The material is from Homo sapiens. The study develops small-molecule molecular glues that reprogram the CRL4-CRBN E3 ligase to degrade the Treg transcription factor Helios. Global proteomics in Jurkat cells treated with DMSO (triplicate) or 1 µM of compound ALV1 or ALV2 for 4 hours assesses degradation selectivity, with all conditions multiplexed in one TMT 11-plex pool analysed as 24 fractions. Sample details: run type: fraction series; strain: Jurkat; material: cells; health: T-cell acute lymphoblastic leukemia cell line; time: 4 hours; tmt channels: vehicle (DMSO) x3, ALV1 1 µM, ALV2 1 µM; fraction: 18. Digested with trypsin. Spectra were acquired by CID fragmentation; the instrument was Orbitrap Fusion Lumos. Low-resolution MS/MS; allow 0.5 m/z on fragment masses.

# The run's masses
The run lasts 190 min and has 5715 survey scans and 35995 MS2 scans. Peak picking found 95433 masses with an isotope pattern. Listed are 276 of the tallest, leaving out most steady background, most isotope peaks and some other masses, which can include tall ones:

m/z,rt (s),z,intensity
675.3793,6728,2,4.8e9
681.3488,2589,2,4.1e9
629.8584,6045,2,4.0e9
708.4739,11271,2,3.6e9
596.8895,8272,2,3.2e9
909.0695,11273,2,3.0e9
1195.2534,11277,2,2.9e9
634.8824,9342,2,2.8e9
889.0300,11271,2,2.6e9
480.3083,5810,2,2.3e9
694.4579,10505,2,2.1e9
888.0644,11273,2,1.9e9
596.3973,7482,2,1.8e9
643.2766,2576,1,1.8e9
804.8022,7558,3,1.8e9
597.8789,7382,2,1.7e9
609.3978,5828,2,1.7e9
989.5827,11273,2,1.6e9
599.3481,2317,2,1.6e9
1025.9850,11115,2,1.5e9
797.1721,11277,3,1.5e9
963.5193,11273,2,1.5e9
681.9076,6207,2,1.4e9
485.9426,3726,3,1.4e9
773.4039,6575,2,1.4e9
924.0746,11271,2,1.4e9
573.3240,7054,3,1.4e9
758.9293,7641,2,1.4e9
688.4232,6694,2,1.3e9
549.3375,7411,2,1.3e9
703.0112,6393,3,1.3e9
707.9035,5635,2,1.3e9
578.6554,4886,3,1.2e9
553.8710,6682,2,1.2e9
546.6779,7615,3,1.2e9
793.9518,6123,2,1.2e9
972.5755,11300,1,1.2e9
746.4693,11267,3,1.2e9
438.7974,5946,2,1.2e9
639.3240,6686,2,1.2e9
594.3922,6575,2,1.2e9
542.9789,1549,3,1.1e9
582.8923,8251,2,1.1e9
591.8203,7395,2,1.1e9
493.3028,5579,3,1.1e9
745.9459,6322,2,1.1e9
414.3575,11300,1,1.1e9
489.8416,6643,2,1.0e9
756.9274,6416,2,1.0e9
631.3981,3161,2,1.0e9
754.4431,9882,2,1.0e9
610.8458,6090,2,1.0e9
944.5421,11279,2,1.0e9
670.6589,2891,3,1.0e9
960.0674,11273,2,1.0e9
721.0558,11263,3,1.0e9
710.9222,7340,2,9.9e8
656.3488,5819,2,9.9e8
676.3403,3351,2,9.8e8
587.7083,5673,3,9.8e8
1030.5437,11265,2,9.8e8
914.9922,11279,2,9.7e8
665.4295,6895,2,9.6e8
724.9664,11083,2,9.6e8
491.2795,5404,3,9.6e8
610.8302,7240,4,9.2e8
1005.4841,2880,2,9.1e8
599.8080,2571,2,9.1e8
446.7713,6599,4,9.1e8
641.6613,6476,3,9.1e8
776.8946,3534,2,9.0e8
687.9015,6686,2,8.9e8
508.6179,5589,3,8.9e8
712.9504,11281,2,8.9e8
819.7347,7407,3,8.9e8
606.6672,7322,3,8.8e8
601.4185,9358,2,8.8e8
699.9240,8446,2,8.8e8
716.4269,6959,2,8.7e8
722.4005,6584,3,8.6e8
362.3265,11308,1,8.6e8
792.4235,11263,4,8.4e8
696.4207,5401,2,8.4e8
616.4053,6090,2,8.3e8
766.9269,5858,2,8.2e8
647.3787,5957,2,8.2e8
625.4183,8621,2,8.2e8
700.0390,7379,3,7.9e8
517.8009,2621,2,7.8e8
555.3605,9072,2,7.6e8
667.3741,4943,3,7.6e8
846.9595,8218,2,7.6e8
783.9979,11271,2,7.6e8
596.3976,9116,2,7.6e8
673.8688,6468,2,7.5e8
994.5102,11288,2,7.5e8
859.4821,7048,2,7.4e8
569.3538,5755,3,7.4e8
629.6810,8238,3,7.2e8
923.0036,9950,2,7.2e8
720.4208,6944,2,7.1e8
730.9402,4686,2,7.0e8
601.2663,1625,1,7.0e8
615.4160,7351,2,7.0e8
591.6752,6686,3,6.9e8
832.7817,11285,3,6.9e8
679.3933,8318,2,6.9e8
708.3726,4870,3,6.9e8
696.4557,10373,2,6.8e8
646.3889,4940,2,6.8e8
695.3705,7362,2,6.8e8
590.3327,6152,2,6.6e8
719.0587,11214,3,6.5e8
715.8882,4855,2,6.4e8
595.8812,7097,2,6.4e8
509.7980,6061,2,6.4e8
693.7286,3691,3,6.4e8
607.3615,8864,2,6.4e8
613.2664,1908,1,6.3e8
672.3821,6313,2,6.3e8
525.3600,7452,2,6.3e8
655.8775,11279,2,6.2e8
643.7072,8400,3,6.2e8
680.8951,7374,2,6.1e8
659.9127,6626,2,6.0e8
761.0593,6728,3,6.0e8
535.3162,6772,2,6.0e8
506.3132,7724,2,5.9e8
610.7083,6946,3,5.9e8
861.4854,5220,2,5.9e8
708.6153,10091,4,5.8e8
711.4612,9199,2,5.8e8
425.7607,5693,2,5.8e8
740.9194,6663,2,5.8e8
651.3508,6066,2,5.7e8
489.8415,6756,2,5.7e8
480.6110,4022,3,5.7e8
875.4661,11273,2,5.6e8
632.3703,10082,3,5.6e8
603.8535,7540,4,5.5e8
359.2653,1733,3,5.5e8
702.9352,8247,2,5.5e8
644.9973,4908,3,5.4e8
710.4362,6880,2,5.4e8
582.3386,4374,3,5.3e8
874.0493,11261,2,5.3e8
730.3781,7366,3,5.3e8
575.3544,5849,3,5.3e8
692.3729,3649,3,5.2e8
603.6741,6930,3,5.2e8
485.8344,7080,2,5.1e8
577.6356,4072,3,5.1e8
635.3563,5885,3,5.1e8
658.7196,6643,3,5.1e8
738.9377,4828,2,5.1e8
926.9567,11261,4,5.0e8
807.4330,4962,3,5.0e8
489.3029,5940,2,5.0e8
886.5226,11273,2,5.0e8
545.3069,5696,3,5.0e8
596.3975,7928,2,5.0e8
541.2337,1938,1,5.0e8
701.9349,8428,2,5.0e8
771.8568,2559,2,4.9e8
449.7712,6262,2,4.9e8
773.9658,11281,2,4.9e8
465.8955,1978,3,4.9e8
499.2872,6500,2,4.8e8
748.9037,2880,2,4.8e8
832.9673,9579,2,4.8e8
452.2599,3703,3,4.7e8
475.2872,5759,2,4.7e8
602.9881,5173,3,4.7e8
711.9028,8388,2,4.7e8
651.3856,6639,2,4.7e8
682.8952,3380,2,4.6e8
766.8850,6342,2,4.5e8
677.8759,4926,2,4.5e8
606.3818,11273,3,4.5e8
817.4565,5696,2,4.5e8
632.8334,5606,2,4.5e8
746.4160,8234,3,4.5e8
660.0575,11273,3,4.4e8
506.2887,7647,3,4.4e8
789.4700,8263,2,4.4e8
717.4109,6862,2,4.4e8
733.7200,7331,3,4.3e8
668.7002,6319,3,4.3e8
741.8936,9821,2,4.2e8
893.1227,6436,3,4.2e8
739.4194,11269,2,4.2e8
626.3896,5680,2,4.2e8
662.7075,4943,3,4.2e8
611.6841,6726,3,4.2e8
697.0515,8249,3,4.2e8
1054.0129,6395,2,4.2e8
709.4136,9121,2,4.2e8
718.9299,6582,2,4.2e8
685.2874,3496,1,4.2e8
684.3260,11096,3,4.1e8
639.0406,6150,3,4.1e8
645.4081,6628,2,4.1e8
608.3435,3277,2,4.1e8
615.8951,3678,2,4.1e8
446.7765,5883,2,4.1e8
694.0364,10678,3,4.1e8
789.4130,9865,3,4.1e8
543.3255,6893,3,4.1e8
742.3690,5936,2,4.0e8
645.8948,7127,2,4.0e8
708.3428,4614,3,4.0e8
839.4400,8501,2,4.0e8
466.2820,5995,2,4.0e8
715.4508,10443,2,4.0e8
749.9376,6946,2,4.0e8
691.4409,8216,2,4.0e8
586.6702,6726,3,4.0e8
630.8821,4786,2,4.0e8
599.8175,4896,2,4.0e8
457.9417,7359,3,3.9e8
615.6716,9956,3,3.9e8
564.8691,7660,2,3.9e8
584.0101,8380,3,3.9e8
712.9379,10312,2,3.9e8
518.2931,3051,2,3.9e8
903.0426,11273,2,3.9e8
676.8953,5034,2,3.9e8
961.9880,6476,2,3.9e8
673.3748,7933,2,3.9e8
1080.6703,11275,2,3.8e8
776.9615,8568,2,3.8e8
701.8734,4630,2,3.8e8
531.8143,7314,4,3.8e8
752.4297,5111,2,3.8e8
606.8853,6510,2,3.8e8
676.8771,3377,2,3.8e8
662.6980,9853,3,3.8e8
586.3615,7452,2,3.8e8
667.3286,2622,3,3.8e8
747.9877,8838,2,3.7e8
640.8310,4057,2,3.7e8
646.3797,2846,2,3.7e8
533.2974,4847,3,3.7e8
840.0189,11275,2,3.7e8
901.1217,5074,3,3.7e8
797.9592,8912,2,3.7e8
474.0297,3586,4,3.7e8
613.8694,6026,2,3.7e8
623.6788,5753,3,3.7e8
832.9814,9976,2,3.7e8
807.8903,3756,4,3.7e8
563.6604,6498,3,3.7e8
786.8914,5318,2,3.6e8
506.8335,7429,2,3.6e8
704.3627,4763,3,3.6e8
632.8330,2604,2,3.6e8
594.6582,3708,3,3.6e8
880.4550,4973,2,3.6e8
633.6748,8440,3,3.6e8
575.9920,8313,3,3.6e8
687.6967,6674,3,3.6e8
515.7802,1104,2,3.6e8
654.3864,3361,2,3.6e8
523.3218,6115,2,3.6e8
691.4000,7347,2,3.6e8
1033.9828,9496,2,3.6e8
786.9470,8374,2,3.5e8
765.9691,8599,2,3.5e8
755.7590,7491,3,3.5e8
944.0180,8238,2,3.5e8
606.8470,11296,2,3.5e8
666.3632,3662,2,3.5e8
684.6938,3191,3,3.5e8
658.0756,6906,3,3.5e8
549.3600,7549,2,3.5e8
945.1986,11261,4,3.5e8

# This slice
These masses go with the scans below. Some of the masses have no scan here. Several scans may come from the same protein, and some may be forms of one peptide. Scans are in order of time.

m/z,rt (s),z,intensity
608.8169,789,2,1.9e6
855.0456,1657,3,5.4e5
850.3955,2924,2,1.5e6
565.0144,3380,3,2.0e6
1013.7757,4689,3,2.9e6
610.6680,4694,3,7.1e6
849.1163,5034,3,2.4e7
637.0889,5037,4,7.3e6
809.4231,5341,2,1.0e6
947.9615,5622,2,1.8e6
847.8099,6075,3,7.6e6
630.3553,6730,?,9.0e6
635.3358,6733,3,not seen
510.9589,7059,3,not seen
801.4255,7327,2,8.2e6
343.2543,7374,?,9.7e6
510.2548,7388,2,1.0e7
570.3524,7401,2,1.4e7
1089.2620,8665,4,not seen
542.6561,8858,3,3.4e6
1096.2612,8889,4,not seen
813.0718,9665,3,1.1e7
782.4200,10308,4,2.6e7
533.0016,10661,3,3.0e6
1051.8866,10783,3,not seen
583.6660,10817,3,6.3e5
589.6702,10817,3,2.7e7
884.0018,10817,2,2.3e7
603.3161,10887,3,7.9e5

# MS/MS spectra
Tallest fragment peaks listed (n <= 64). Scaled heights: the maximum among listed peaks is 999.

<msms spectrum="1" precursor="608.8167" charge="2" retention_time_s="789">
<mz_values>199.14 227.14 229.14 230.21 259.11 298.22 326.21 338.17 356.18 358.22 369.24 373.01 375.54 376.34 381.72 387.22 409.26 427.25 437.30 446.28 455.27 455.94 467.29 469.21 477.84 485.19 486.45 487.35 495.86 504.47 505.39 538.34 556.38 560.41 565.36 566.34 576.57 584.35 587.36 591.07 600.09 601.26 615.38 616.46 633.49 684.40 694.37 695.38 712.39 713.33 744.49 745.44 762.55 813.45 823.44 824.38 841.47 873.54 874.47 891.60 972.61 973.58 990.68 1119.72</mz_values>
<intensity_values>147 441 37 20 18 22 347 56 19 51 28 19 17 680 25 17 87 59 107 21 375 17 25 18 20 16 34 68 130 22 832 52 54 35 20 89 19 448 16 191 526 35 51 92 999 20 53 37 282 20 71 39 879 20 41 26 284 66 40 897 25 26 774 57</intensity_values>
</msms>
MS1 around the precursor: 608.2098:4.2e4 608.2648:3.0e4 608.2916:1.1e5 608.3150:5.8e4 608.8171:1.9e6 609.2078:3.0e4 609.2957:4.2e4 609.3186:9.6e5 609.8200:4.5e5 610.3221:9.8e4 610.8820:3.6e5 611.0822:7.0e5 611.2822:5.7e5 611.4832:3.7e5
Annotated peaks: 376.34 y1 +K(+229.16); 504.47 y2 +Q; 972.61 y6; 358.22 b3 +(+42.01)-DSL; 616.46 b5 +EE; 841.47 b7 +PQ; 486.45 y2-H2O; 712.39 y4-H2O; 227.14 b2-H2O; 823.44 b7-H2O; 813.45 a7; 600.09 prec-H2O++
Best match: (+42.01)-DSLEEPQK(+229.16) (prob. 65%) / (+42.01)-DSLEPEQK(+229.16) (prob. 5%)

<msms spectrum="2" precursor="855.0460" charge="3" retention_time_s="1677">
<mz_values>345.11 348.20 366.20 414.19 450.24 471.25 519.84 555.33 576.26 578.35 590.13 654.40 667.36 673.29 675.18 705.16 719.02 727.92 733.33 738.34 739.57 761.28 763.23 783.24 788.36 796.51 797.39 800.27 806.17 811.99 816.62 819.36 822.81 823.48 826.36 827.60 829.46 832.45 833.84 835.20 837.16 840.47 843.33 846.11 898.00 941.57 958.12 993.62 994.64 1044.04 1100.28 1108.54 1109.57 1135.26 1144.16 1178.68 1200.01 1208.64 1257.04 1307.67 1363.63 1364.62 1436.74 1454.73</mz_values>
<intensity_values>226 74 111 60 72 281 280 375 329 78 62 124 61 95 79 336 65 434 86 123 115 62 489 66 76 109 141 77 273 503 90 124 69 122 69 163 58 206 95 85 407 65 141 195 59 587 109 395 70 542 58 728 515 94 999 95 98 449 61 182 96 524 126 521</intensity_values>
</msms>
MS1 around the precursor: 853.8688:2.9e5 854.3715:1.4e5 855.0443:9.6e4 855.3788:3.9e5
Annotated peaks: 348.20 y3 +AEE; 578.35 y5 +TE; 1454.73 y14; 727.92 y14++; 763.23 y15++ +A; 811.99 y16++ +P; 576.26 b3 +(+229.16)-ADC(+57.02); 673.29 b4 +P; 827.60 b6 +PG; 941.57 b7 +N; 471.25 b7++; 1307.67 b11; 654.40 b11++; 823.48 b14++ +SNH; 958.12 b17++ +GPD; 993.62 b18++ +A; 1044.04 b19++ +T; 1108.54 b20++ +E; 1144.16 b21++ +A; 1208.64 b22++ +E; 719.02 y14-H2O++; 1135.26 b21-H2O++; 1178.68 a10; 1200.01 b22-H2O++ or b22-NH3++
Best match: (+229.16)-ADC(+57.02)PPGNPAPTSNHGPDATEAEE (prob. 99%)

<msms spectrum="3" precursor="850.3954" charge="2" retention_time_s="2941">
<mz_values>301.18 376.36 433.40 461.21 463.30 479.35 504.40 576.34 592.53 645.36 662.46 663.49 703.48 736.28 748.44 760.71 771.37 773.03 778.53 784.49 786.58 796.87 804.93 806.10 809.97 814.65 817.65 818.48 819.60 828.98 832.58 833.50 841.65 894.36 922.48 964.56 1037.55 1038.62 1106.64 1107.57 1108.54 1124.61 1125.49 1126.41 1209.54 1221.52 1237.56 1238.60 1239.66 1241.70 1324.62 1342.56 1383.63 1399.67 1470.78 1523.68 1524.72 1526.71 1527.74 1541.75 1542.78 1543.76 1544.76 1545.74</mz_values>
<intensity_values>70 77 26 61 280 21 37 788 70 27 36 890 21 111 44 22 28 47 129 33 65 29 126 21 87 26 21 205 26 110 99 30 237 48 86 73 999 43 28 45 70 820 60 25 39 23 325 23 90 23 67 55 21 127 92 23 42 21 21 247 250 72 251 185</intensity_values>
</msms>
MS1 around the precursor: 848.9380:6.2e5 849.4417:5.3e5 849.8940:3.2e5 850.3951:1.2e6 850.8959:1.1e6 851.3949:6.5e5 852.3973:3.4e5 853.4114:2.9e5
Annotated peaks: 376.36 y1 +K(+229.16); 463.30 y2 +S; 592.53 y3 +E; 663.49 y4 +A; 778.53 y5 +D; 964.56 y6 +W; 1124.61 y7 +C(+57.02); 1239.66 y8 +D; 1399.67 y9 +C(+57.02); 301.18 b1 +(+229.16)-A; 461.21 b2 +C(+57.02); 576.34 b3 +D; 736.28 b4 +C(+57.02); 922.48 b5 +W; 1037.55 b6 +D; 1108.54 b7 +A; 1237.56 b8 +E; 1324.62 b9 +S; 1106.64 y7-H2O; 1107.57 y7-NH3; 433.40 a2; 1209.54 a8; 841.65 prec-H2O++; 1038.62 b6 13C; 1125.49 y7 13C; 1238.60 b8 13C
Best match: (+229.16)-AC(+57.02)DC(+57.02)WDAESK(+229.16) (prob. 99%)

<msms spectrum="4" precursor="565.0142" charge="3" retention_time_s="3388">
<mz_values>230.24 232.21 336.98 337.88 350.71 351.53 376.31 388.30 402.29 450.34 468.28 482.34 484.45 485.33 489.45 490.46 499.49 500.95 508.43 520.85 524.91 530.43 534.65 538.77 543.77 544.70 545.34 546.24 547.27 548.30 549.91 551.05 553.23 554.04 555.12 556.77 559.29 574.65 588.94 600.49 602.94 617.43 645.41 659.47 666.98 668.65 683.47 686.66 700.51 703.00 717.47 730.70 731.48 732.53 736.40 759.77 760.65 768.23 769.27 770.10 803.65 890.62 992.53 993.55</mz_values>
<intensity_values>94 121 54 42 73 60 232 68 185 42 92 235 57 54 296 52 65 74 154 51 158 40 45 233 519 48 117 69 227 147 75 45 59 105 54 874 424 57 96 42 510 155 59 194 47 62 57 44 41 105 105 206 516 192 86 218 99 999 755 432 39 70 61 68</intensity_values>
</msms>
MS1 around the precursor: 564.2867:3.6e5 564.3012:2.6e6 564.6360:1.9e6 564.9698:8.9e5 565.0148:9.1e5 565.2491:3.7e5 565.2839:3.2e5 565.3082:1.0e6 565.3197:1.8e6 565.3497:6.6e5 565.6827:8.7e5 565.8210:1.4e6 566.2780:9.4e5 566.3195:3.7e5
Annotated peaks: 376.31 y1 +K(+229.16); 489.45 y2 +L; 617.43 y3 +Q; 730.70 y4 +L; 890.62 y5 +C(+57.02); 554.04 y7++ +SE; 803.65 b3 +(+229.16)-K(+229.16)SE; 402.29 b3++; 482.34 b4++ +C(+57.02); 538.77 b5++ +L; 602.94 b6++ +Q; 659.47 b7++ +L; 600.49 y3-NH3; 559.29 prec-H2O+++; 490.46 y2 13C
Best match: (+229.16)-K(+229.16)SEC(+57.02)LQLK(+229.16) (prob. 99%)

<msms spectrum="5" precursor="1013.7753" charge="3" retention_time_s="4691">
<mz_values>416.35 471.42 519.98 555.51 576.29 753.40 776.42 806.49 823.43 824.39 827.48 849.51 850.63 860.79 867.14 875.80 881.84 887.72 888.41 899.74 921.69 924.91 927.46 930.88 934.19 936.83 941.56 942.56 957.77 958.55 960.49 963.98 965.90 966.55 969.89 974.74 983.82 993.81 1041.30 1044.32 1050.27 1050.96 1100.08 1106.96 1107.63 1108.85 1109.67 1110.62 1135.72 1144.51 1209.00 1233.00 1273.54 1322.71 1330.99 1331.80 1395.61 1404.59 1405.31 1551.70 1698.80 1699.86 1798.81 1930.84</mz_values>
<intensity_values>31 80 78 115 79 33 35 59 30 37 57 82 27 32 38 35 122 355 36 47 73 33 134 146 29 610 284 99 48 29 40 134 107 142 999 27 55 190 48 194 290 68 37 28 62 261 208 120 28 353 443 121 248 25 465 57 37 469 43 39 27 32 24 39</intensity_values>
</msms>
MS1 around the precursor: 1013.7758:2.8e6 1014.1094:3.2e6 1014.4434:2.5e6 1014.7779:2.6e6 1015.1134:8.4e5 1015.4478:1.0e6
Relative to scan 2, the neutral mass is about 476.19 Da heavier. The peaks in common include scan 2's b6, b7, b7++, b18++, b19++, b20++, b21++ and b22++. Moved by the same mass, divided by the ion's charge: scan 2's y3 to 824.39 (y7 here), y14 to 1930.84 (y18 here), y14++ to 965.90 (y18++ here), y16++ to 1050.27 (y20++ here).
Annotated peaks: 753.40 y6; 824.39 y7 +A; 867.14 y16++; 1930.84 y18 +PT; 965.90 y18++; 1050.27 y20++ +PA; 1106.96 y21++ +N; 1233.00 y24++ +PPG; 416.35 b2 +(+229.16)-AD; 576.29 b3 +C(+57.02); 827.48 b6 +PPG; 941.56 b7 +N; 471.42 b7++; 555.51 b9++ +PA; 993.81 b18++; 1044.32 b19++ +T; 1108.85 b20++ +E; 1144.51 b21++ +A; 1209.00 b22++ +E; 1273.54 b23++ +E; 1330.99 b24++ +D; 1404.59 b25++ +F; 942.56 b7 13C
Best match: (+229.16)-ADC(+57.02)PPGNPAPTSNHGPDATEAEEDFVD (prob. 99%)

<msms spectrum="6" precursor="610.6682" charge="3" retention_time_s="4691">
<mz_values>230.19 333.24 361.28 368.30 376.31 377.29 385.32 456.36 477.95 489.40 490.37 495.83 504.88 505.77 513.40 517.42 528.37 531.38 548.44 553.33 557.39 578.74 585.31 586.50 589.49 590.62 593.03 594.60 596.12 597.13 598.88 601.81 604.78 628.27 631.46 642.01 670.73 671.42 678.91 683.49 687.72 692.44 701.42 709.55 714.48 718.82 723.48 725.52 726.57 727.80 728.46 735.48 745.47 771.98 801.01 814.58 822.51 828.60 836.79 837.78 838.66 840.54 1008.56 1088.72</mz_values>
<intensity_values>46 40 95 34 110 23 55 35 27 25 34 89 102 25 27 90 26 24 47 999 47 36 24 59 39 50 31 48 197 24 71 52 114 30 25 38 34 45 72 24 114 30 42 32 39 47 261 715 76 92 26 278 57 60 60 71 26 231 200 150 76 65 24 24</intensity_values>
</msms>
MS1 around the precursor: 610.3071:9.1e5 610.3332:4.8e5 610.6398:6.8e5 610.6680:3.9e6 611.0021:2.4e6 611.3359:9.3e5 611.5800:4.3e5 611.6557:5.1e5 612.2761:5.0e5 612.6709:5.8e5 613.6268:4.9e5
Annotated peaks: 385.32 y3 +PLR; 456.36 y4 +A; 557.39 y5 +T; 725.52 y7 +PA; 840.54 y8 +D; 735.48 y13++; 361.28 b1 +(+229.16)-M; 586.50 b3 +PQ; 495.83 b6++ +TFR; 553.33 b7++ +D; 723.48 b11++; 771.98 b12++ +P; 828.60 b13++ +L; 368.30 y3-NH3; 822.51 y8-H2O; 604.78 prec-H2O+++; 726.57 y7 13C
Best match: (+229.16)-MPQTFRDPATAPLR (prob. 99%)

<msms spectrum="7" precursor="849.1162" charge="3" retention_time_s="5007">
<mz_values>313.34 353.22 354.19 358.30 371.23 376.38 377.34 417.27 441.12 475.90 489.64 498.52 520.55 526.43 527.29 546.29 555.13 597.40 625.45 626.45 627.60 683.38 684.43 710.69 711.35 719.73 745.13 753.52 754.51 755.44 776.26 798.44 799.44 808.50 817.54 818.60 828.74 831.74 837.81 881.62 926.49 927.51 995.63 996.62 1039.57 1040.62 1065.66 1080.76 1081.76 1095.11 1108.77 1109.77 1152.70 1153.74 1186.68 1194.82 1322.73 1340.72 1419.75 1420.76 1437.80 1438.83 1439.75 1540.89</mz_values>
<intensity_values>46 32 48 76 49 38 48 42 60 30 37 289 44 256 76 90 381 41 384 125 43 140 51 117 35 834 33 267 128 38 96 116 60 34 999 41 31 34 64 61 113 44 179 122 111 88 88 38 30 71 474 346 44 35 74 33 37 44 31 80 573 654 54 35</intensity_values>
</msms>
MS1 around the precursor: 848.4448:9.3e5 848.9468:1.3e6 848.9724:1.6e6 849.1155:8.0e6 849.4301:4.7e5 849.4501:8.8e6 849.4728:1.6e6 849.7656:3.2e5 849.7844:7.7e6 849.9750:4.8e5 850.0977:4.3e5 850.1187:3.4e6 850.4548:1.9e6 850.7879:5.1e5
Annotated peaks: 417.27 y3 +NQR; 546.29 y4 +E; 683.38 y5 +H; 798.44 y6 +D; 926.49 y7 +Q; 1039.57 y8 +L; 1152.70 y9 +L; 1340.72 y11 +ST; 1437.80 y12 +P; 719.73 y12++; 776.26 y13++ +I; 358.30 b2 +(+229.16)-GA; 526.43 b4 +PA; 625.45 b5 +V; 753.52 b6 +Q; 881.62 b7 +Q; 995.63 b8 +N; 1108.77 b9 +I; 555.13 b9++; 1322.73 y11-H2O; 1419.75 y12-H2O; 1420.76 y12-NH3; 745.13 b13-H2O++; 527.29 b4 13C; 626.45 b5 13C; 684.43 y5 13C; 754.51 b6 13C; 799.44 y6 13C; 927.51 y7 13C; 996.62 b8 13C; 1040.62 y8 13C; 1109.77 b9 13C; 1153.74 y9 13C
Best match: (+229.16)-GAPAVQQNIPSTLLQDHENQR (prob. 99%)

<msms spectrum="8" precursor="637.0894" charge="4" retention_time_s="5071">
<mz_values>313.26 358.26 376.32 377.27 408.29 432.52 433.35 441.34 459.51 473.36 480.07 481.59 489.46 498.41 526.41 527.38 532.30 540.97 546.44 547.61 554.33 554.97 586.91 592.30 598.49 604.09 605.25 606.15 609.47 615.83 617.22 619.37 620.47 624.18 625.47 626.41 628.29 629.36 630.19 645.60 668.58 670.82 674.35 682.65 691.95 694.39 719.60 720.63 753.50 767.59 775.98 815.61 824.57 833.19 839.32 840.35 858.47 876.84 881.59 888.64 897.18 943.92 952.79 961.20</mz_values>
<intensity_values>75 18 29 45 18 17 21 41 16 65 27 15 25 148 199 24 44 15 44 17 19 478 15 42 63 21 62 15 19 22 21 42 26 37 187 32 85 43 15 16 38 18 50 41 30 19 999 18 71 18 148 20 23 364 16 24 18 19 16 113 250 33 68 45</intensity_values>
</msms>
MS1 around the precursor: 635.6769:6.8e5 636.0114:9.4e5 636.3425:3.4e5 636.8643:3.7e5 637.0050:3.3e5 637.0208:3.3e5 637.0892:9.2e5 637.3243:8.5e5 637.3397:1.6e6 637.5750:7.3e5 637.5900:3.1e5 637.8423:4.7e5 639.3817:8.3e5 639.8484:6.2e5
Same neutral mass as scan 7, at another charge. Shared peaks include that scan's b4, b5, b6, b9++, y4, y12++ and y13++.
Annotated peaks: 546.44 y4; 719.60 y12++; 775.98 y13++ +I; 833.19 y14++ +N; 897.18 y15++ +Q; 961.20 y16++ +Q; 526.41 b4; 625.47 b5 +V; 753.50 b6 +Q; 554.97 b9++ +QNI; 498.41 a4 or b8++; 527.38 b4 13C; 547.61 y4 13C; 626.41 b5 13C
Best match: (+229.16)-GAPAVQQNIPSTLLQDHENQR (prob. 90%)

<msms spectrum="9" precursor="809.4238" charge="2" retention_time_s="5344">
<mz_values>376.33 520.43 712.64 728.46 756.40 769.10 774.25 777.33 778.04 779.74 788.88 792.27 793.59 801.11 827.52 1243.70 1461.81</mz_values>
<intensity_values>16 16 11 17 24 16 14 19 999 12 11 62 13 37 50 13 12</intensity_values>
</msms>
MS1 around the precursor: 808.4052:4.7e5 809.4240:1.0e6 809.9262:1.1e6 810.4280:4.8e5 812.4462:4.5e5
Annotated peaks: 376.33 y1 +K(+229.16); 520.43 y3 +SG
Best match: (+229.16)-M(+15.99)GMSFGLESGK(+229.16) (prob. 40%) / (+229.16)-MGM(+15.99)SFGLESGK(+229.16) (prob. 20%)

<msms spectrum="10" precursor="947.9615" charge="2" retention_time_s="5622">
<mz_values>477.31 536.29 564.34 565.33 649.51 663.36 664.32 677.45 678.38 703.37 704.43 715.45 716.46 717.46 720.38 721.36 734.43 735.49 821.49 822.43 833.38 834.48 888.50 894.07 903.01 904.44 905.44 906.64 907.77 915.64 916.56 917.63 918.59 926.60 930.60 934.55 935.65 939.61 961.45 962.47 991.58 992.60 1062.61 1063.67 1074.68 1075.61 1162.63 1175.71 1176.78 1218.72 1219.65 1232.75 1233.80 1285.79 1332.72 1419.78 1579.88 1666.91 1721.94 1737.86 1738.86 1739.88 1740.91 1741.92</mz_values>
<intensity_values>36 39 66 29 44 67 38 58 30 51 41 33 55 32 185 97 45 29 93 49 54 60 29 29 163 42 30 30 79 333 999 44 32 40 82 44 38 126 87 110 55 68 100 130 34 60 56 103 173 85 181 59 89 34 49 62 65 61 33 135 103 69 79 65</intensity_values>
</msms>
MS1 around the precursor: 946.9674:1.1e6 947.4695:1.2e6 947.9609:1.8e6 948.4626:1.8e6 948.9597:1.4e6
Annotated peaks: 663.36 y5; 720.38 y6 +G; 833.38 y7 +L; 904.44 y8 +A; 961.45 y9 +G; 1074.68 y10 +L; 1218.72 y12 +GS; 477.31 b2 +(+229.16)-SC(+57.02); 564.34 b3 +S; 677.45 b4 +L; 734.43 b5 +G; 821.49 b6 +S; 934.55 b7 +L; 991.58 b8 +G; 1062.61 b9 +A; 1175.71 b10 +L; 1232.75 b11 +G; 703.37 y6-NH3; 716.46 b5-H2O; 916.56 b7-H2O; 536.29 a3; 649.51 a4; 565.33 b3 13C; 664.32 y5 13C; 678.38 b4 13C; 721.36 y6 13C; 822.43 b6 13C; 905.44 y8 13C; 917.63 b7-H2O 13C
Best match: (+229.16)-SC(+57.02)SLGSLGALGPAC(+57.02)C(+57.02)R (prob. 99%)

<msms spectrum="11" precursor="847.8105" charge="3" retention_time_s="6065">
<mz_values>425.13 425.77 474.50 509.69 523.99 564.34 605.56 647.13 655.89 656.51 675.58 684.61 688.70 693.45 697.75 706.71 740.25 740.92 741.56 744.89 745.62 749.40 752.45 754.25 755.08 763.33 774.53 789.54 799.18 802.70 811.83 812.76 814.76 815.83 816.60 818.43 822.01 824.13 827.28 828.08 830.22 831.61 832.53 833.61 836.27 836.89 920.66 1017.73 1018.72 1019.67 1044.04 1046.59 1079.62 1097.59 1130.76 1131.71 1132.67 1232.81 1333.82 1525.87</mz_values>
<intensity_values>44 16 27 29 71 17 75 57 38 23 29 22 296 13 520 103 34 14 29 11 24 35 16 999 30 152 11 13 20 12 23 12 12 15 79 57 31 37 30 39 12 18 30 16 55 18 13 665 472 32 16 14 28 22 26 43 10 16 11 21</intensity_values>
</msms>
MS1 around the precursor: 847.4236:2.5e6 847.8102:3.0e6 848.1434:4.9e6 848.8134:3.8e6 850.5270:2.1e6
Annotated peaks: 1017.73 y10; 1130.76 y11 +L; 474.50 b7++; 523.99 b8++ +V; 605.56 b9++ +Y; 655.89 b10++ +T; 706.71 b11++ +T; 763.33 b12++ +L; 832.53 y8-NH3; 754.25 b12-H2O++; 697.75 b11-H2O++ or b11-NH3++; 833.61 y8-NH3 13C; 1018.72 y10 13C
Best match: (+229.16)-APANHQVVYTTLPAPPAQAPLR (prob. 90%)

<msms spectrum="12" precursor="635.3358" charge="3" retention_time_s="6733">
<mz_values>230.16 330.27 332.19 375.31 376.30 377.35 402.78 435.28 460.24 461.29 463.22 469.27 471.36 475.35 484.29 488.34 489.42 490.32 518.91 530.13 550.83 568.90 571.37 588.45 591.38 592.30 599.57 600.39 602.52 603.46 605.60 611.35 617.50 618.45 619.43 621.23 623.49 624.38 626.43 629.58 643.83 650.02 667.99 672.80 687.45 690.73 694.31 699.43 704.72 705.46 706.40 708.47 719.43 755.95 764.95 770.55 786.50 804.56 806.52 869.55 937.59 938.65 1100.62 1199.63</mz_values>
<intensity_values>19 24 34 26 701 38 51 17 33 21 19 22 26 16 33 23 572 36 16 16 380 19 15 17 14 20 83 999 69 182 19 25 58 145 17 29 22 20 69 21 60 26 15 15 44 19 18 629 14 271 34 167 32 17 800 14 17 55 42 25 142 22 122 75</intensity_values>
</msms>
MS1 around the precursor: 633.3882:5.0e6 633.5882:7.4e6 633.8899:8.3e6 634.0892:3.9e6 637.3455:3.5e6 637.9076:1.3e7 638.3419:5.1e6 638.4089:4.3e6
Annotated peaks: 376.30 y1 +K(+229.16); 489.42 y2 +L; 618.45 y3 +E; 705.46 y4 +S; 804.56 y5 +V; 402.78 y5++; 484.29 y6++ +Y; 490.32 b2 +(+229.16)-ME; 591.38 b3 +T; 719.43 b4 +Q; 806.52 b5 +S; 937.59 b6 +M; 469.27 b6++; 1100.62 b7 +Y; 550.83 b7++; 1199.63 b8 +V; 600.39 b8++; 643.83 b9++ +S; 764.95 b11++ +EL; 471.36 y2-H2O; 687.45 y4-H2O; 460.24 b6-H2O++; 377.35 y1 13C; 619.43 y3 13C; 706.40 y4 13C; 938.65 b6 13C
Best match: (+229.16)-METQSMYVSELK(+229.16) (prob. 99%)

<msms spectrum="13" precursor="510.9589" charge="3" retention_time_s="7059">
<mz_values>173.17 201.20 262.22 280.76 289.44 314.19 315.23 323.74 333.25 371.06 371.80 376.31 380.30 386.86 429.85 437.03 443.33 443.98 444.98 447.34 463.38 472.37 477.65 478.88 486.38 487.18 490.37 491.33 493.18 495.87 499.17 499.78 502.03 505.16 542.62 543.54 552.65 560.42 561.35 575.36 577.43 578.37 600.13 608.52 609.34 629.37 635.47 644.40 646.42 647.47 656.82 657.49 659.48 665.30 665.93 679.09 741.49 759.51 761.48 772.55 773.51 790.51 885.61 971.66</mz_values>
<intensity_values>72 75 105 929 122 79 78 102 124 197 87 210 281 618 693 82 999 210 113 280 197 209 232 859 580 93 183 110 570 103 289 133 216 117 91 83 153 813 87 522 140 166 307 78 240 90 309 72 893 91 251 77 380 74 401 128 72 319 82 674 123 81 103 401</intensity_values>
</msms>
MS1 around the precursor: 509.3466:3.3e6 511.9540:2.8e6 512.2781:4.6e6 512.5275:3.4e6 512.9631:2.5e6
Annotated peaks: 262.22 y2 +SR; 333.25 y3 +A; 447.34 y4 +N; 575.36 y5 +Q; 646.42 y6 +A; 323.74 y6++; 759.51 y7 +L; 380.30 y7++; 437.03 y8++ +I; 659.48 b4; 772.55 b5 +I; 885.61 b6 +L; 443.33 b6++; 478.88 b7++ +A; 600.13 b9++ +QN; 635.47 b10++ +A; 679.09 b11++ +S; 629.37 y6-NH3; 741.49 y7-H2O; 505.16 prec-H2O+++; 647.47 y6 13C; 773.51 b5 13C
Best match: (+229.16)-LAMNILAQNASR (prob. 99%)

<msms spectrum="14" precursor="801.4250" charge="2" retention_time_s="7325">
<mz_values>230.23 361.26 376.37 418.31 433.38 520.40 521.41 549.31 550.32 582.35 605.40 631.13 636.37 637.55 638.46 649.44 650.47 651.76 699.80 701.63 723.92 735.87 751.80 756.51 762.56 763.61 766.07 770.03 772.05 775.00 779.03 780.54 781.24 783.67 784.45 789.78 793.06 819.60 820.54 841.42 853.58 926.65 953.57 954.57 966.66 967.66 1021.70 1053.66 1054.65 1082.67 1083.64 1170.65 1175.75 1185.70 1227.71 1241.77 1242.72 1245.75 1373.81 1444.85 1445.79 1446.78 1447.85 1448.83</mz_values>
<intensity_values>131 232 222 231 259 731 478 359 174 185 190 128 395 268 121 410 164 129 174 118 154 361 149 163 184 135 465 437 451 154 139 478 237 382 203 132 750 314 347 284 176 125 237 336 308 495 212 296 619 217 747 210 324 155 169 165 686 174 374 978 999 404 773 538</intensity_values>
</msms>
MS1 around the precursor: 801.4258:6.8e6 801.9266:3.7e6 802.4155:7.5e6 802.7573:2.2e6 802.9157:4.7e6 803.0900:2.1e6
Annotated peaks: 376.37 y1 +K(+229.16); 433.38 y2 +G; 520.40 y3 +S; 649.44 y4 +E; 762.56 y5 +L; 819.60 y6 +G; 966.66 y7 +F; 1053.66 y8 +S; 1241.77 y10 +GM; 361.26 b1 +(+229.16)-M; 418.31 b2 +G; 549.31 b3 +M; 636.37 b4 +S; 953.57 b7 +FGL; 1082.67 b8 +E; 550.32 b3 13C; 650.47 y4 13C
Best match: (+229.16)-MGMSFGLESGK(+229.16) (prob. 99%)

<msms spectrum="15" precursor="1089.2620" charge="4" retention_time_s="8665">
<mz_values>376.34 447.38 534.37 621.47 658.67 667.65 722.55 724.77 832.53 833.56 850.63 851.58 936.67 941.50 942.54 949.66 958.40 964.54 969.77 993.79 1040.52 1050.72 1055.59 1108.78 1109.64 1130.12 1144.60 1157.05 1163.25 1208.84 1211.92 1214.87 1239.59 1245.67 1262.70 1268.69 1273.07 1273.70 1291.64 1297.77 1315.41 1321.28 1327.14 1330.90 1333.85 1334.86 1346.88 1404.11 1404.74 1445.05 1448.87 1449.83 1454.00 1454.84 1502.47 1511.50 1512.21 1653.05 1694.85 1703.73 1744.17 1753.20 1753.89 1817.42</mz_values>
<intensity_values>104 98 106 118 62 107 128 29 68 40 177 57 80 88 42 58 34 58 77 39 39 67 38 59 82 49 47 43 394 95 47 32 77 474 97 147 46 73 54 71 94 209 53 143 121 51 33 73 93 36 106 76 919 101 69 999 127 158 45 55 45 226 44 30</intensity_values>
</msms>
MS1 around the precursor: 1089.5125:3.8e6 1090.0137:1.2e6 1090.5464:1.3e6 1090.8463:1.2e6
Against scan 5, this peptide measures about 1314.71 Da heavier. Shared peaks include that scan's b7, b18++, b20++, b22++, b23++, b24++ and b25++.
Annotated peaks: 376.34 y1 +K(+229.16); 447.38 y2 +A; 534.37 y3 +S; 621.47 y4 +S; 722.55 y5 +T; 850.63 y6 +Q; 949.66 y7 +V; 1050.72 y8 +T; 1333.85 y10 +PW; 667.65 y10++; 1448.87 y11 +D; 941.50 b7; 1109.64 b9 +PA; 993.79 b18++; 1108.78 b20++ +TE; 1208.84 b22++ +AE; 1273.07 b23++ +E; 1330.90 b24++ +D; 1404.11 b25++ +F; 1454.00 b26++ +V; 1511.50 b27++ +D; 1653.05 b29++ +PW; 1753.20 b31++ +TV; 832.53 y6-H2O; 851.58 y6 13C; 942.54 b7 13C; 1334.86 y10 13C; 1449.83 y11 13C
Best match: (+229.16)-ADC(+57.02)PPGNPAPTSNHGPDATEAEEDFVDPWTVQTSSAK(+229.16) (prob. 99%)

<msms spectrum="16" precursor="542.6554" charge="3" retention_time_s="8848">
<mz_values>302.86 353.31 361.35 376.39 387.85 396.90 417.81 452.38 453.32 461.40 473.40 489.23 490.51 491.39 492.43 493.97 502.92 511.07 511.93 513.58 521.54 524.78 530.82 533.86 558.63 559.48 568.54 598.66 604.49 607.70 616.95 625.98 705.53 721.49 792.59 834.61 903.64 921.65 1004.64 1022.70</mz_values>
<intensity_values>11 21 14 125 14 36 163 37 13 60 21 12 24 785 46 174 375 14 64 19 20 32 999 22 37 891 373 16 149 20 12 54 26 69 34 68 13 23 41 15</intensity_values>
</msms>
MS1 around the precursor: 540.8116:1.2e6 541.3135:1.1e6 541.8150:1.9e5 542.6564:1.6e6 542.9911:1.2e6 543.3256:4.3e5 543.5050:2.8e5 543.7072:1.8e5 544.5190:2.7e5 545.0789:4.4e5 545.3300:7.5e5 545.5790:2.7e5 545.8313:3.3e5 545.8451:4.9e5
Annotated peaks: 376.39 y1 +K(+229.16); 491.39 y2 +D; 604.49 y3 +L; 705.53 y4 +T; 353.31 y4++; 792.59 y5 +S; 396.90 y5++; 721.49 b5; 834.61 b6 +I; 417.81 b6++; 921.65 b7 +S; 461.40 b7++; 1022.70 b8 +T; 511.93 b8++; 568.54 b9++ +L; 625.98 b10++ +D; 473.40 y2-H2O; 452.38 b7-H2O++; 1004.64 b8-H2O; 502.92 b8-H2O++; 559.48 b9-H2O++; 492.43 y2 13C
Best match: (+229.16)-SLGAYISTLDK(+229.16) (prob. 99%)

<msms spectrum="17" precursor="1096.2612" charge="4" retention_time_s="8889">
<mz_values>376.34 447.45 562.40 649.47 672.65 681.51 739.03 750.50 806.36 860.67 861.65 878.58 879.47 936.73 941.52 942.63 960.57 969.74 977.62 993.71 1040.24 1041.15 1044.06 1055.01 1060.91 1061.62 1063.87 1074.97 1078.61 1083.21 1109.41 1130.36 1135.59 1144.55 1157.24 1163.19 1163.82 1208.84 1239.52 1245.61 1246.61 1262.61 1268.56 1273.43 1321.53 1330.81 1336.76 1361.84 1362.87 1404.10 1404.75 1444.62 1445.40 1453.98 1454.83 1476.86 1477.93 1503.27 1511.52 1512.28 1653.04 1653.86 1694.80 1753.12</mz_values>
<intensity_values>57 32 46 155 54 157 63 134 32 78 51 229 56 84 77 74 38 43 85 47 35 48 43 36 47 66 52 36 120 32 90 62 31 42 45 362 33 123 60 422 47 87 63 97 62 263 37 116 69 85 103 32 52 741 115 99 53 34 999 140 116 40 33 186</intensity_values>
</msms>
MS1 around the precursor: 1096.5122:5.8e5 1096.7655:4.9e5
Compared with scan 15, this peptide measures about 28.00 Da heavier. Recurring here: that scan's b24++, b25++, b26++, b27++, b29++, b31++, y1 and y2. Shifted by that mass: that scan's y3 to 562.40, y4 to 649.47, y5 to 750.50, y6 to 878.58, y7 to 977.62.
Annotated peaks: 376.34 y1 +K(+229.16); 447.45 y2 +A; 562.40 y3 +S(+27.99); 649.47 y4 +S; 750.50 y5 +T; 878.58 y6 +Q; 977.62 y7 +V; 1078.61 y8 +T; 1361.84 y10 +PW; 681.51 y10++; 1476.86 y11 +D; 739.03 y11++; 941.52 b7; 993.71 b18++; 1044.06 b19++ +T; 1208.84 b22++ +EAE; 1273.43 b23++ +E; 1330.81 b24++ +D; 1404.10 b25++ +F; 1453.98 b26++ +V; 1511.52 b27++ +D; 1653.04 b29++ +PW; 1753.12 b31++ +TV; 960.57 y7-NH3; 1061.62 y8-NH3; 879.47 y6 13C; 1362.87 y10 13C; 1477.93 y11 13C
Best match: (+229.16)-ADC(+57.02)PPGNPAPTSNHGPDATEAEEDFVDPWTVQTSS(+27.99)AK(+229.16) (prob. 75%) / (+229.16)-ADC(+57.02)PPGNPAPTSNHGPDATEAEEDFVDPWTVQTS(+27.99)SAK(+229.16) (prob. 15%)

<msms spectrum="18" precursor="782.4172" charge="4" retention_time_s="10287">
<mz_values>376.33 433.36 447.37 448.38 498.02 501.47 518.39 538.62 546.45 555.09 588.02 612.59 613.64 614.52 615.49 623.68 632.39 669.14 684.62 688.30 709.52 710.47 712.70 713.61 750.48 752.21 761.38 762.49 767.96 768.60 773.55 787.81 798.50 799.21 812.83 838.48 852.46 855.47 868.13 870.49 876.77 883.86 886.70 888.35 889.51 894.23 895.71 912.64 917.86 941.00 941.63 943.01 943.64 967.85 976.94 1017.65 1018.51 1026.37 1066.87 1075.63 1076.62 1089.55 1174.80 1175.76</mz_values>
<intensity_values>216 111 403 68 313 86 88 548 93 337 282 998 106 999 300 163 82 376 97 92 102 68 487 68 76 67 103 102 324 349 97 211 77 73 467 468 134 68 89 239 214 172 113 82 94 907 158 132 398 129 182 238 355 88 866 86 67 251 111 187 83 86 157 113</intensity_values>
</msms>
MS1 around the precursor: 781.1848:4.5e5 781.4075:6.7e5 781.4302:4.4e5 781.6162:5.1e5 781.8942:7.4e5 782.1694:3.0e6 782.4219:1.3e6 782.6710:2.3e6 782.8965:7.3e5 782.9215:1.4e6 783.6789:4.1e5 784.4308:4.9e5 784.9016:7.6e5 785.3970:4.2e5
Annotated peaks: 376.33 y1 +K(+229.16); 447.37 y2 +A; 518.39 y3 +A; 498.02 y7++; 555.09 y8++ +N; 612.59 y9++ +D; 669.14 y10++ +I; 712.70 y11++ +S; 812.83 y13++ +AE; 941.63 y15++ +EQ(+0.98); 976.94 y16++ +A; 838.48 y21+++; 614.52 b4; 798.50 b6 +PS; 912.64 b7 +N; 1075.63 b8 +Y; 1174.80 b9 +V; 787.81 b13++; 852.46 b14++ +E; 943.64 b16-H2O++; 448.38 y2 13C; 615.49 b4 13C; 1076.62 b8 13C; 1175.76 b9 13C
Best match: (+229.16)-TGLIPSNYVAEQ(+0.98)AESIDNPLHEAAK(+229.16) (prob. 55%) / (+229.16)-TGLIPSNYVAEQAESIDN(+0.98)PLHEAAK(+229.16) (prob. 25%)

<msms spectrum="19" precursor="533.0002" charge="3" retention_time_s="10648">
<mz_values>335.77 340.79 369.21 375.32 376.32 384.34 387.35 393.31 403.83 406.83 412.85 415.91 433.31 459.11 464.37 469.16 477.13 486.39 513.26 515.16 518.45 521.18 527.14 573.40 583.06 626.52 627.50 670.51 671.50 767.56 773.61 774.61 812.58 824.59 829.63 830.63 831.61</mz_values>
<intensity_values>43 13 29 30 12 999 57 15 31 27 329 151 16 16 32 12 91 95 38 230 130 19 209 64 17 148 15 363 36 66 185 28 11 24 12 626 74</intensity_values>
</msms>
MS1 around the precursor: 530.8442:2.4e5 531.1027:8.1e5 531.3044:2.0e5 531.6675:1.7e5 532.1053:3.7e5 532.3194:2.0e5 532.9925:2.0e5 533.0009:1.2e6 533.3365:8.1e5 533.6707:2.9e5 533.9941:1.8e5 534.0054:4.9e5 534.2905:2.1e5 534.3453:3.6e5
Annotated peaks: 573.40 y4; 670.51 y5 +P; 335.77 y5++; 767.56 y6 +P; 384.34 y6++; 824.59 y7 +G; 412.85 y7++; 486.39 y8++ +F; 626.52 b4; 773.61 b5 +F; 830.63 b6 +G; 415.91 b6++; 464.37 b7++ +P; 375.32 y6-H2O++; 403.83 y7-H2O++; 406.83 b6-H2O++; 527.14 prec-H2O+++; 627.50 b4 13C; 671.50 y5 13C; 774.61 b5 13C; 831.61 b6 13C
Best match: (+229.16)-GILLFGPPGT(-18.01)GK(+229.16) (prob. 85%)

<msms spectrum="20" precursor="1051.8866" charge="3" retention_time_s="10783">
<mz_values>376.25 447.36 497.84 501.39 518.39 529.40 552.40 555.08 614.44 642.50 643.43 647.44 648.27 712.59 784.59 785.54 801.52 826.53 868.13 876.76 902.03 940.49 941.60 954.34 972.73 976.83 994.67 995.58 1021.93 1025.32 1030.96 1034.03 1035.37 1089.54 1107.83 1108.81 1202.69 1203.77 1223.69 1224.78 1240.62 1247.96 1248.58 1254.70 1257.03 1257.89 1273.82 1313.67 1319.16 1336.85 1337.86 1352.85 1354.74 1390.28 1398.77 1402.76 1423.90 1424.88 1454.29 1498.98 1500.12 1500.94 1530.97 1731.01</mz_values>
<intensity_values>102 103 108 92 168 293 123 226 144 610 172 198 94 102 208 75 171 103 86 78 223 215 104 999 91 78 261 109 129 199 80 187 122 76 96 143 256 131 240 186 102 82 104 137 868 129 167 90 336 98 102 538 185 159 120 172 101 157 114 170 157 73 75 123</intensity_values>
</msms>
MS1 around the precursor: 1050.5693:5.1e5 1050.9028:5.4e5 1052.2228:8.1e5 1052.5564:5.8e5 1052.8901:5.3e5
Annotated peaks: 376.25 y1 +K(+229.16); 447.36 y2 +A; 518.39 y3 +A; 647.44 y4 +E; 784.59 y5 +H; 994.67 y7 +PL; 497.84 y7++; 1108.81 y8 +N; 555.08 y8++; 1223.69 y9 +D; 1336.85 y10 +I; 1423.90 y11 +S; 712.59 y11++; 876.76 y14++ +QAE; 976.83 y16++ +AE; 1107.83 y18++ +YV; 1257.03 y21++ +PSN; 529.40 b3 +(+229.16)-T(+27.99)GL; 642.50 b4 +I; 826.53 b6 +PS; 940.49 b7 +N; 1202.69 b9 +YV; 1273.82 b10 +A; 1402.76 b11 +E; 1530.97 b12 +Q; 801.52 b13++ +A; 1731.01 b14 +E; 614.44 a4; 501.39 a3 or y3-NH3; 643.43 b4 13C; 648.27 y4 13C; 785.54 y5 13C; 941.60 b7 13C; 995.58 y7 13C; 1203.77 b9 13C; 1224.78 y9 13C; 1337.86 y10 13C
Best match: (+229.16)-T(+27.99)GLIPSNYVAEQAESIDNPLHEAAK(+229.16) (prob. 75%) / (+229.16)-TGLIPS(+27.99)NYVAEQAESIDNPLHEAAK(+229.16) (prob. 10%)

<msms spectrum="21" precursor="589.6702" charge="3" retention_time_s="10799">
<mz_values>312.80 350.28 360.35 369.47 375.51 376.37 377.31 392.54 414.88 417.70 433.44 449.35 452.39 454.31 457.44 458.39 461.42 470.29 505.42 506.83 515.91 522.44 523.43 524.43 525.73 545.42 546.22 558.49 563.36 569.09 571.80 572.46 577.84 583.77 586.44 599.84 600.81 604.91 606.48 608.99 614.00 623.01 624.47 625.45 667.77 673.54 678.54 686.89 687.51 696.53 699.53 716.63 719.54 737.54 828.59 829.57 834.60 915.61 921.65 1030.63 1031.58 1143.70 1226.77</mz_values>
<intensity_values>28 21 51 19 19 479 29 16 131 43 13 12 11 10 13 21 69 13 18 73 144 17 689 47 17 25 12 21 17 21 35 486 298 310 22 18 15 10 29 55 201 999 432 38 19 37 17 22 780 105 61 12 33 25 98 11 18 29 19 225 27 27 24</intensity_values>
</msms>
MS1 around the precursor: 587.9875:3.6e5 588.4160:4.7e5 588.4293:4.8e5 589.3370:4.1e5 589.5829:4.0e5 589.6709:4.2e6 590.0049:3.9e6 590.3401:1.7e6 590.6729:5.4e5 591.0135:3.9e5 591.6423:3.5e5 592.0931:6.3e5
Annotated peaks: 376.37 y1 +K(+229.16); 523.43 y2 +F; 624.47 y3 +T; 312.80 y3++; 737.54 y4 +L; 586.44 b3 +(+229.16)-LNE; 699.53 b4 +L; 828.59 b5 +E; 414.88 b5++; 915.61 b6 +S; 458.39 b6++; 1030.63 b7 +D; 515.91 b7++; 1143.70 b8 +L; 572.46 b8++; 623.01 b9++ +T; 696.53 b10++ +F; 606.48 y3-H2O; 719.54 y4-H2O; 461.42 y6-H2O++; 506.83 b7-H2O++; 1226.77 b9-H2O; 614.00 b9-H2O++; 687.51 b10-H2O++; 558.49 a3; 583.77 prec-H2O+++; 377.31 y1 13C; 524.43 y2 13C; 625.45 y3 13C; 829.57 b5 13C; 1031.58 b7 13C
Best match: (+229.16)-LNELESDLTFK(+229.16) (prob. 99%)

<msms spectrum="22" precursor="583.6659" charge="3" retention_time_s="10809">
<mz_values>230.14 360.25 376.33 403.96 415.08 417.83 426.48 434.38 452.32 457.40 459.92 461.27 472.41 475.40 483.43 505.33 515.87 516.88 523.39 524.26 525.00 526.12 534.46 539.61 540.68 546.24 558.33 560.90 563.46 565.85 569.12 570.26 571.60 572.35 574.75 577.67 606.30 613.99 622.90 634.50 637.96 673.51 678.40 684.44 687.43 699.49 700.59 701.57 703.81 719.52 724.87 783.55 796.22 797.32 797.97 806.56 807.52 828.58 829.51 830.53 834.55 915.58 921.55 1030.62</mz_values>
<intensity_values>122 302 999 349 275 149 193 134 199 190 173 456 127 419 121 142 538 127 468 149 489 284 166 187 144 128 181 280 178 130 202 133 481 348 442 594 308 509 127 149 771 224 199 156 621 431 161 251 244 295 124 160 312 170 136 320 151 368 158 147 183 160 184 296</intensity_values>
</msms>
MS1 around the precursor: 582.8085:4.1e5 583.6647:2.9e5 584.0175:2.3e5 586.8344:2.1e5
Relative to scan 21, this peptide measures about 18.01 Da lighter. Shared peaks include that scan's b4, b5, b5++, b6, b7, b7++, y1 and y2. Moved by the same mass, divided by the ion's charge: scan 21's b9++ to 613.99, b10++ to 687.43, y3 to 606.30, y4 to 719.52.
Annotated peaks: 376.33 y1 +K(+229.16); 523.39 y2 +F; 606.30 y3 +T(-18.01); 719.52 y4 +L; 360.25 y4++; 834.55 y5 +D; 417.83 y5++; 921.55 y6 +S; 461.27 y6++; 457.40 b2 +(+229.16)-LN; 699.49 b4 +EL; 828.58 b5 +E; 415.08 b5++; 915.58 b6 +S; 1030.62 b7 +D; 515.87 b7++; 613.99 b9++ +LT(-18.01); 687.43 b10++ +F; 505.33 y2-H2O; 563.46 b8-H2O++; 678.40 b10-H2O++; 558.33 a3; 577.67 prec-H2O+++; 524.26 y2 13C; 700.59 b4 13C; 829.51 b5 13C
Best match: (+229.16)-LNELESDLT(-18.01)FK(+229.16) (prob. 90%)

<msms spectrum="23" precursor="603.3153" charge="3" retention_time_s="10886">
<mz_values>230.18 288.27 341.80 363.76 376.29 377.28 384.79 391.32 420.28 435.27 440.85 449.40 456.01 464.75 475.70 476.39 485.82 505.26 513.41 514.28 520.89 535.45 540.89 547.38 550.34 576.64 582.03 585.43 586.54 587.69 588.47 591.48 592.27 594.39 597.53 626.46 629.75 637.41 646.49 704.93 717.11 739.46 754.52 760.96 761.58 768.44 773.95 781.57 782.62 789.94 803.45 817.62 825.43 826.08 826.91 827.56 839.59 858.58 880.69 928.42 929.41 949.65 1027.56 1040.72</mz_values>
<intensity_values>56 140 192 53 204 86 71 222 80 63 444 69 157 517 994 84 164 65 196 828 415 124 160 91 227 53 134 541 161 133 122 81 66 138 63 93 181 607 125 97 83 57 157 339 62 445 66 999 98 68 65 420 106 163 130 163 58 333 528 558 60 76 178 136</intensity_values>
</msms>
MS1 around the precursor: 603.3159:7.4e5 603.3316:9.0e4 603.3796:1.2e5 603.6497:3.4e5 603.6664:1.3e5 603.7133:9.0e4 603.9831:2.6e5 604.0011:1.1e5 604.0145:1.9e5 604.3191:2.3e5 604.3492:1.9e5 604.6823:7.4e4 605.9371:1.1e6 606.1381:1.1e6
Annotated peaks: 288.27 y2 +LR; 435.27 y3 +M(+15.99); 550.34 y4 +D; 637.41 y5 +S; 768.44 y6 +M; 384.79 y6++; 928.42 y7 +C(+57.02); 464.75 y7++; 1027.56 y8 +V; 514.28 y8++; 585.43 b3 +(+229.16)-LLE; 781.57 b5 +PV; 880.69 b6 +V; 440.85 b6++; 1040.72 b7 +C(+57.02); 520.89 b7++; 760.96 b11++; 817.62 b12++ +L; 505.26 y8-H2O++; 597.53 prec-H2O+++; 782.62 b5 13C; 929.41 y7 13C
Best match: (+229.16)-LLEPVVC(+57.02)MSDM(+15.99)LR (prob. 99%)

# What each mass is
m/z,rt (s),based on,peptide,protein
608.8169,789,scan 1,(+42.01)-DSLEEPQK(+229.16) (uncertain),"ATF7IP, if the peptide is right"
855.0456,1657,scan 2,(+229.16)-ADC(+57.02)PPGNPAPTSNHGPDATEAEE,WARS1
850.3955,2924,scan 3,(+229.16)-AC(+57.02)DC(+57.02)WDAESK(+229.16),GARS1
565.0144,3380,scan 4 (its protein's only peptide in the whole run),(+229.16)-K(+229.16)SEC(+57.02)LQLK(+229.16),UVRAG (rests on one peptide)
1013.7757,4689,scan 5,(+229.16)-ADC(+57.02)PPGNPAPTSNHGPDATEAEEDFVD,WARS1
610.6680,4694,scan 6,(+229.16)-MPQTFRDPATAPLR,DYRK1A
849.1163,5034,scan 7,(+229.16)-GAPAVQQNIPSTLLQDHENQR,WAS
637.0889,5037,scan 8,(+229.16)-GAPAVQQNIPSTLLQDHENQR,WAS
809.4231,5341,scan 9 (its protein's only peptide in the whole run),(+229.16)-M(+15.99)GMSFGLESGK(+229.16) (only a guess),"TFDP2, if the peptide is right (rests on one peptide)"
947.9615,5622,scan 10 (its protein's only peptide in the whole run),(+229.16)-SC(+57.02)SLGSLGALGPAC(+57.02)C(+57.02)R,TARBP2 (rests on one peptide)
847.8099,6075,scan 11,(+229.16)-APANHQVVYTTLPAPPAQAPLR,ATF7IP
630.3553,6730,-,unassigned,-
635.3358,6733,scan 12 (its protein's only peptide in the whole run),(+229.16)-METQSMYVSELK(+229.16),TRAF6 (rests on one peptide)
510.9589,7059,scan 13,(+229.16)-LAMNILAQNASR,PLCB3
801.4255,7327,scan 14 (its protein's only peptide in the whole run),(+229.16)-MGMSFGLESGK(+229.16),TFDP2 (rests on one peptide)
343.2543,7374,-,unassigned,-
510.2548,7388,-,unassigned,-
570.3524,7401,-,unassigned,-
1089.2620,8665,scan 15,(+229.16)-ADC(+57.02)PPGNPAPTSNHGPDATEAEEDFVDPWTVQTSSAK(+229.16),WARS1
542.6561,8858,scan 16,(+229.16)-SLGAYISTLDK(+229.16),PDXDC1
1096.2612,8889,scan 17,(+229.16)-ADC(+57.02)PPGNPAPTSNHGPDATEAEEDFVDPWTVQTSS(+27.99)AK(+229.16) (site uncertain),WARS1
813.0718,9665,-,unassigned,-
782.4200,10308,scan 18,(+229.16)-TGLIPSNYVAEQ(+0.98)AESIDNPLHEAAK(+229.16) (uncertain),"OSTF1, if the peptide is right"
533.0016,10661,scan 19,(+229.16)-GILLFGPPGT(-18.01)GK(+229.16),VPS4A (or a close relative)
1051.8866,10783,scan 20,(+229.16)-T(+27.99)GLIPSNYVAEQAESIDNPLHEAAK(+229.16) (site uncertain),OSTF1
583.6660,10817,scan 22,(+229.16)-LNELESDLT(-18.01)FK(+229.16),PDXDC1
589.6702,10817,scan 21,(+229.16)-LNELESDLTFK(+229.16),PDXDC1
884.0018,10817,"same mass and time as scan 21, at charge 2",(+229.16)-LNELESDLTFK(+229.16),PDXDC1
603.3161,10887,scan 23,(+229.16)-LLEPVVC(+57.02)MSDM(+15.99)LR,VPS4A

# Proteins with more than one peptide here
- Scans 2, 5, 15 and 17: 3 peptides of Tryptophan--tRNA ligase, cytoplasmic (WARS1, P23381). These scans cover residues 60-96 of its 471 residues.
- Scans 16, 21 and 22: 2 peptides of Pyridoxal-dependent decarboxylase domain-containing protein 1 (PDXDC1, Q6P996). These scans cover residues 97-107 and 552-562 of its 788 residues.
- Scans 19 and 23: 2 peptides of Vacuolar protein sorting-associated protein 4A (VPS4A, Q9UN37). These scans cover residues 162-173 and 397-409 of its 437 residues. 1 of the peptides could also come from a close relative.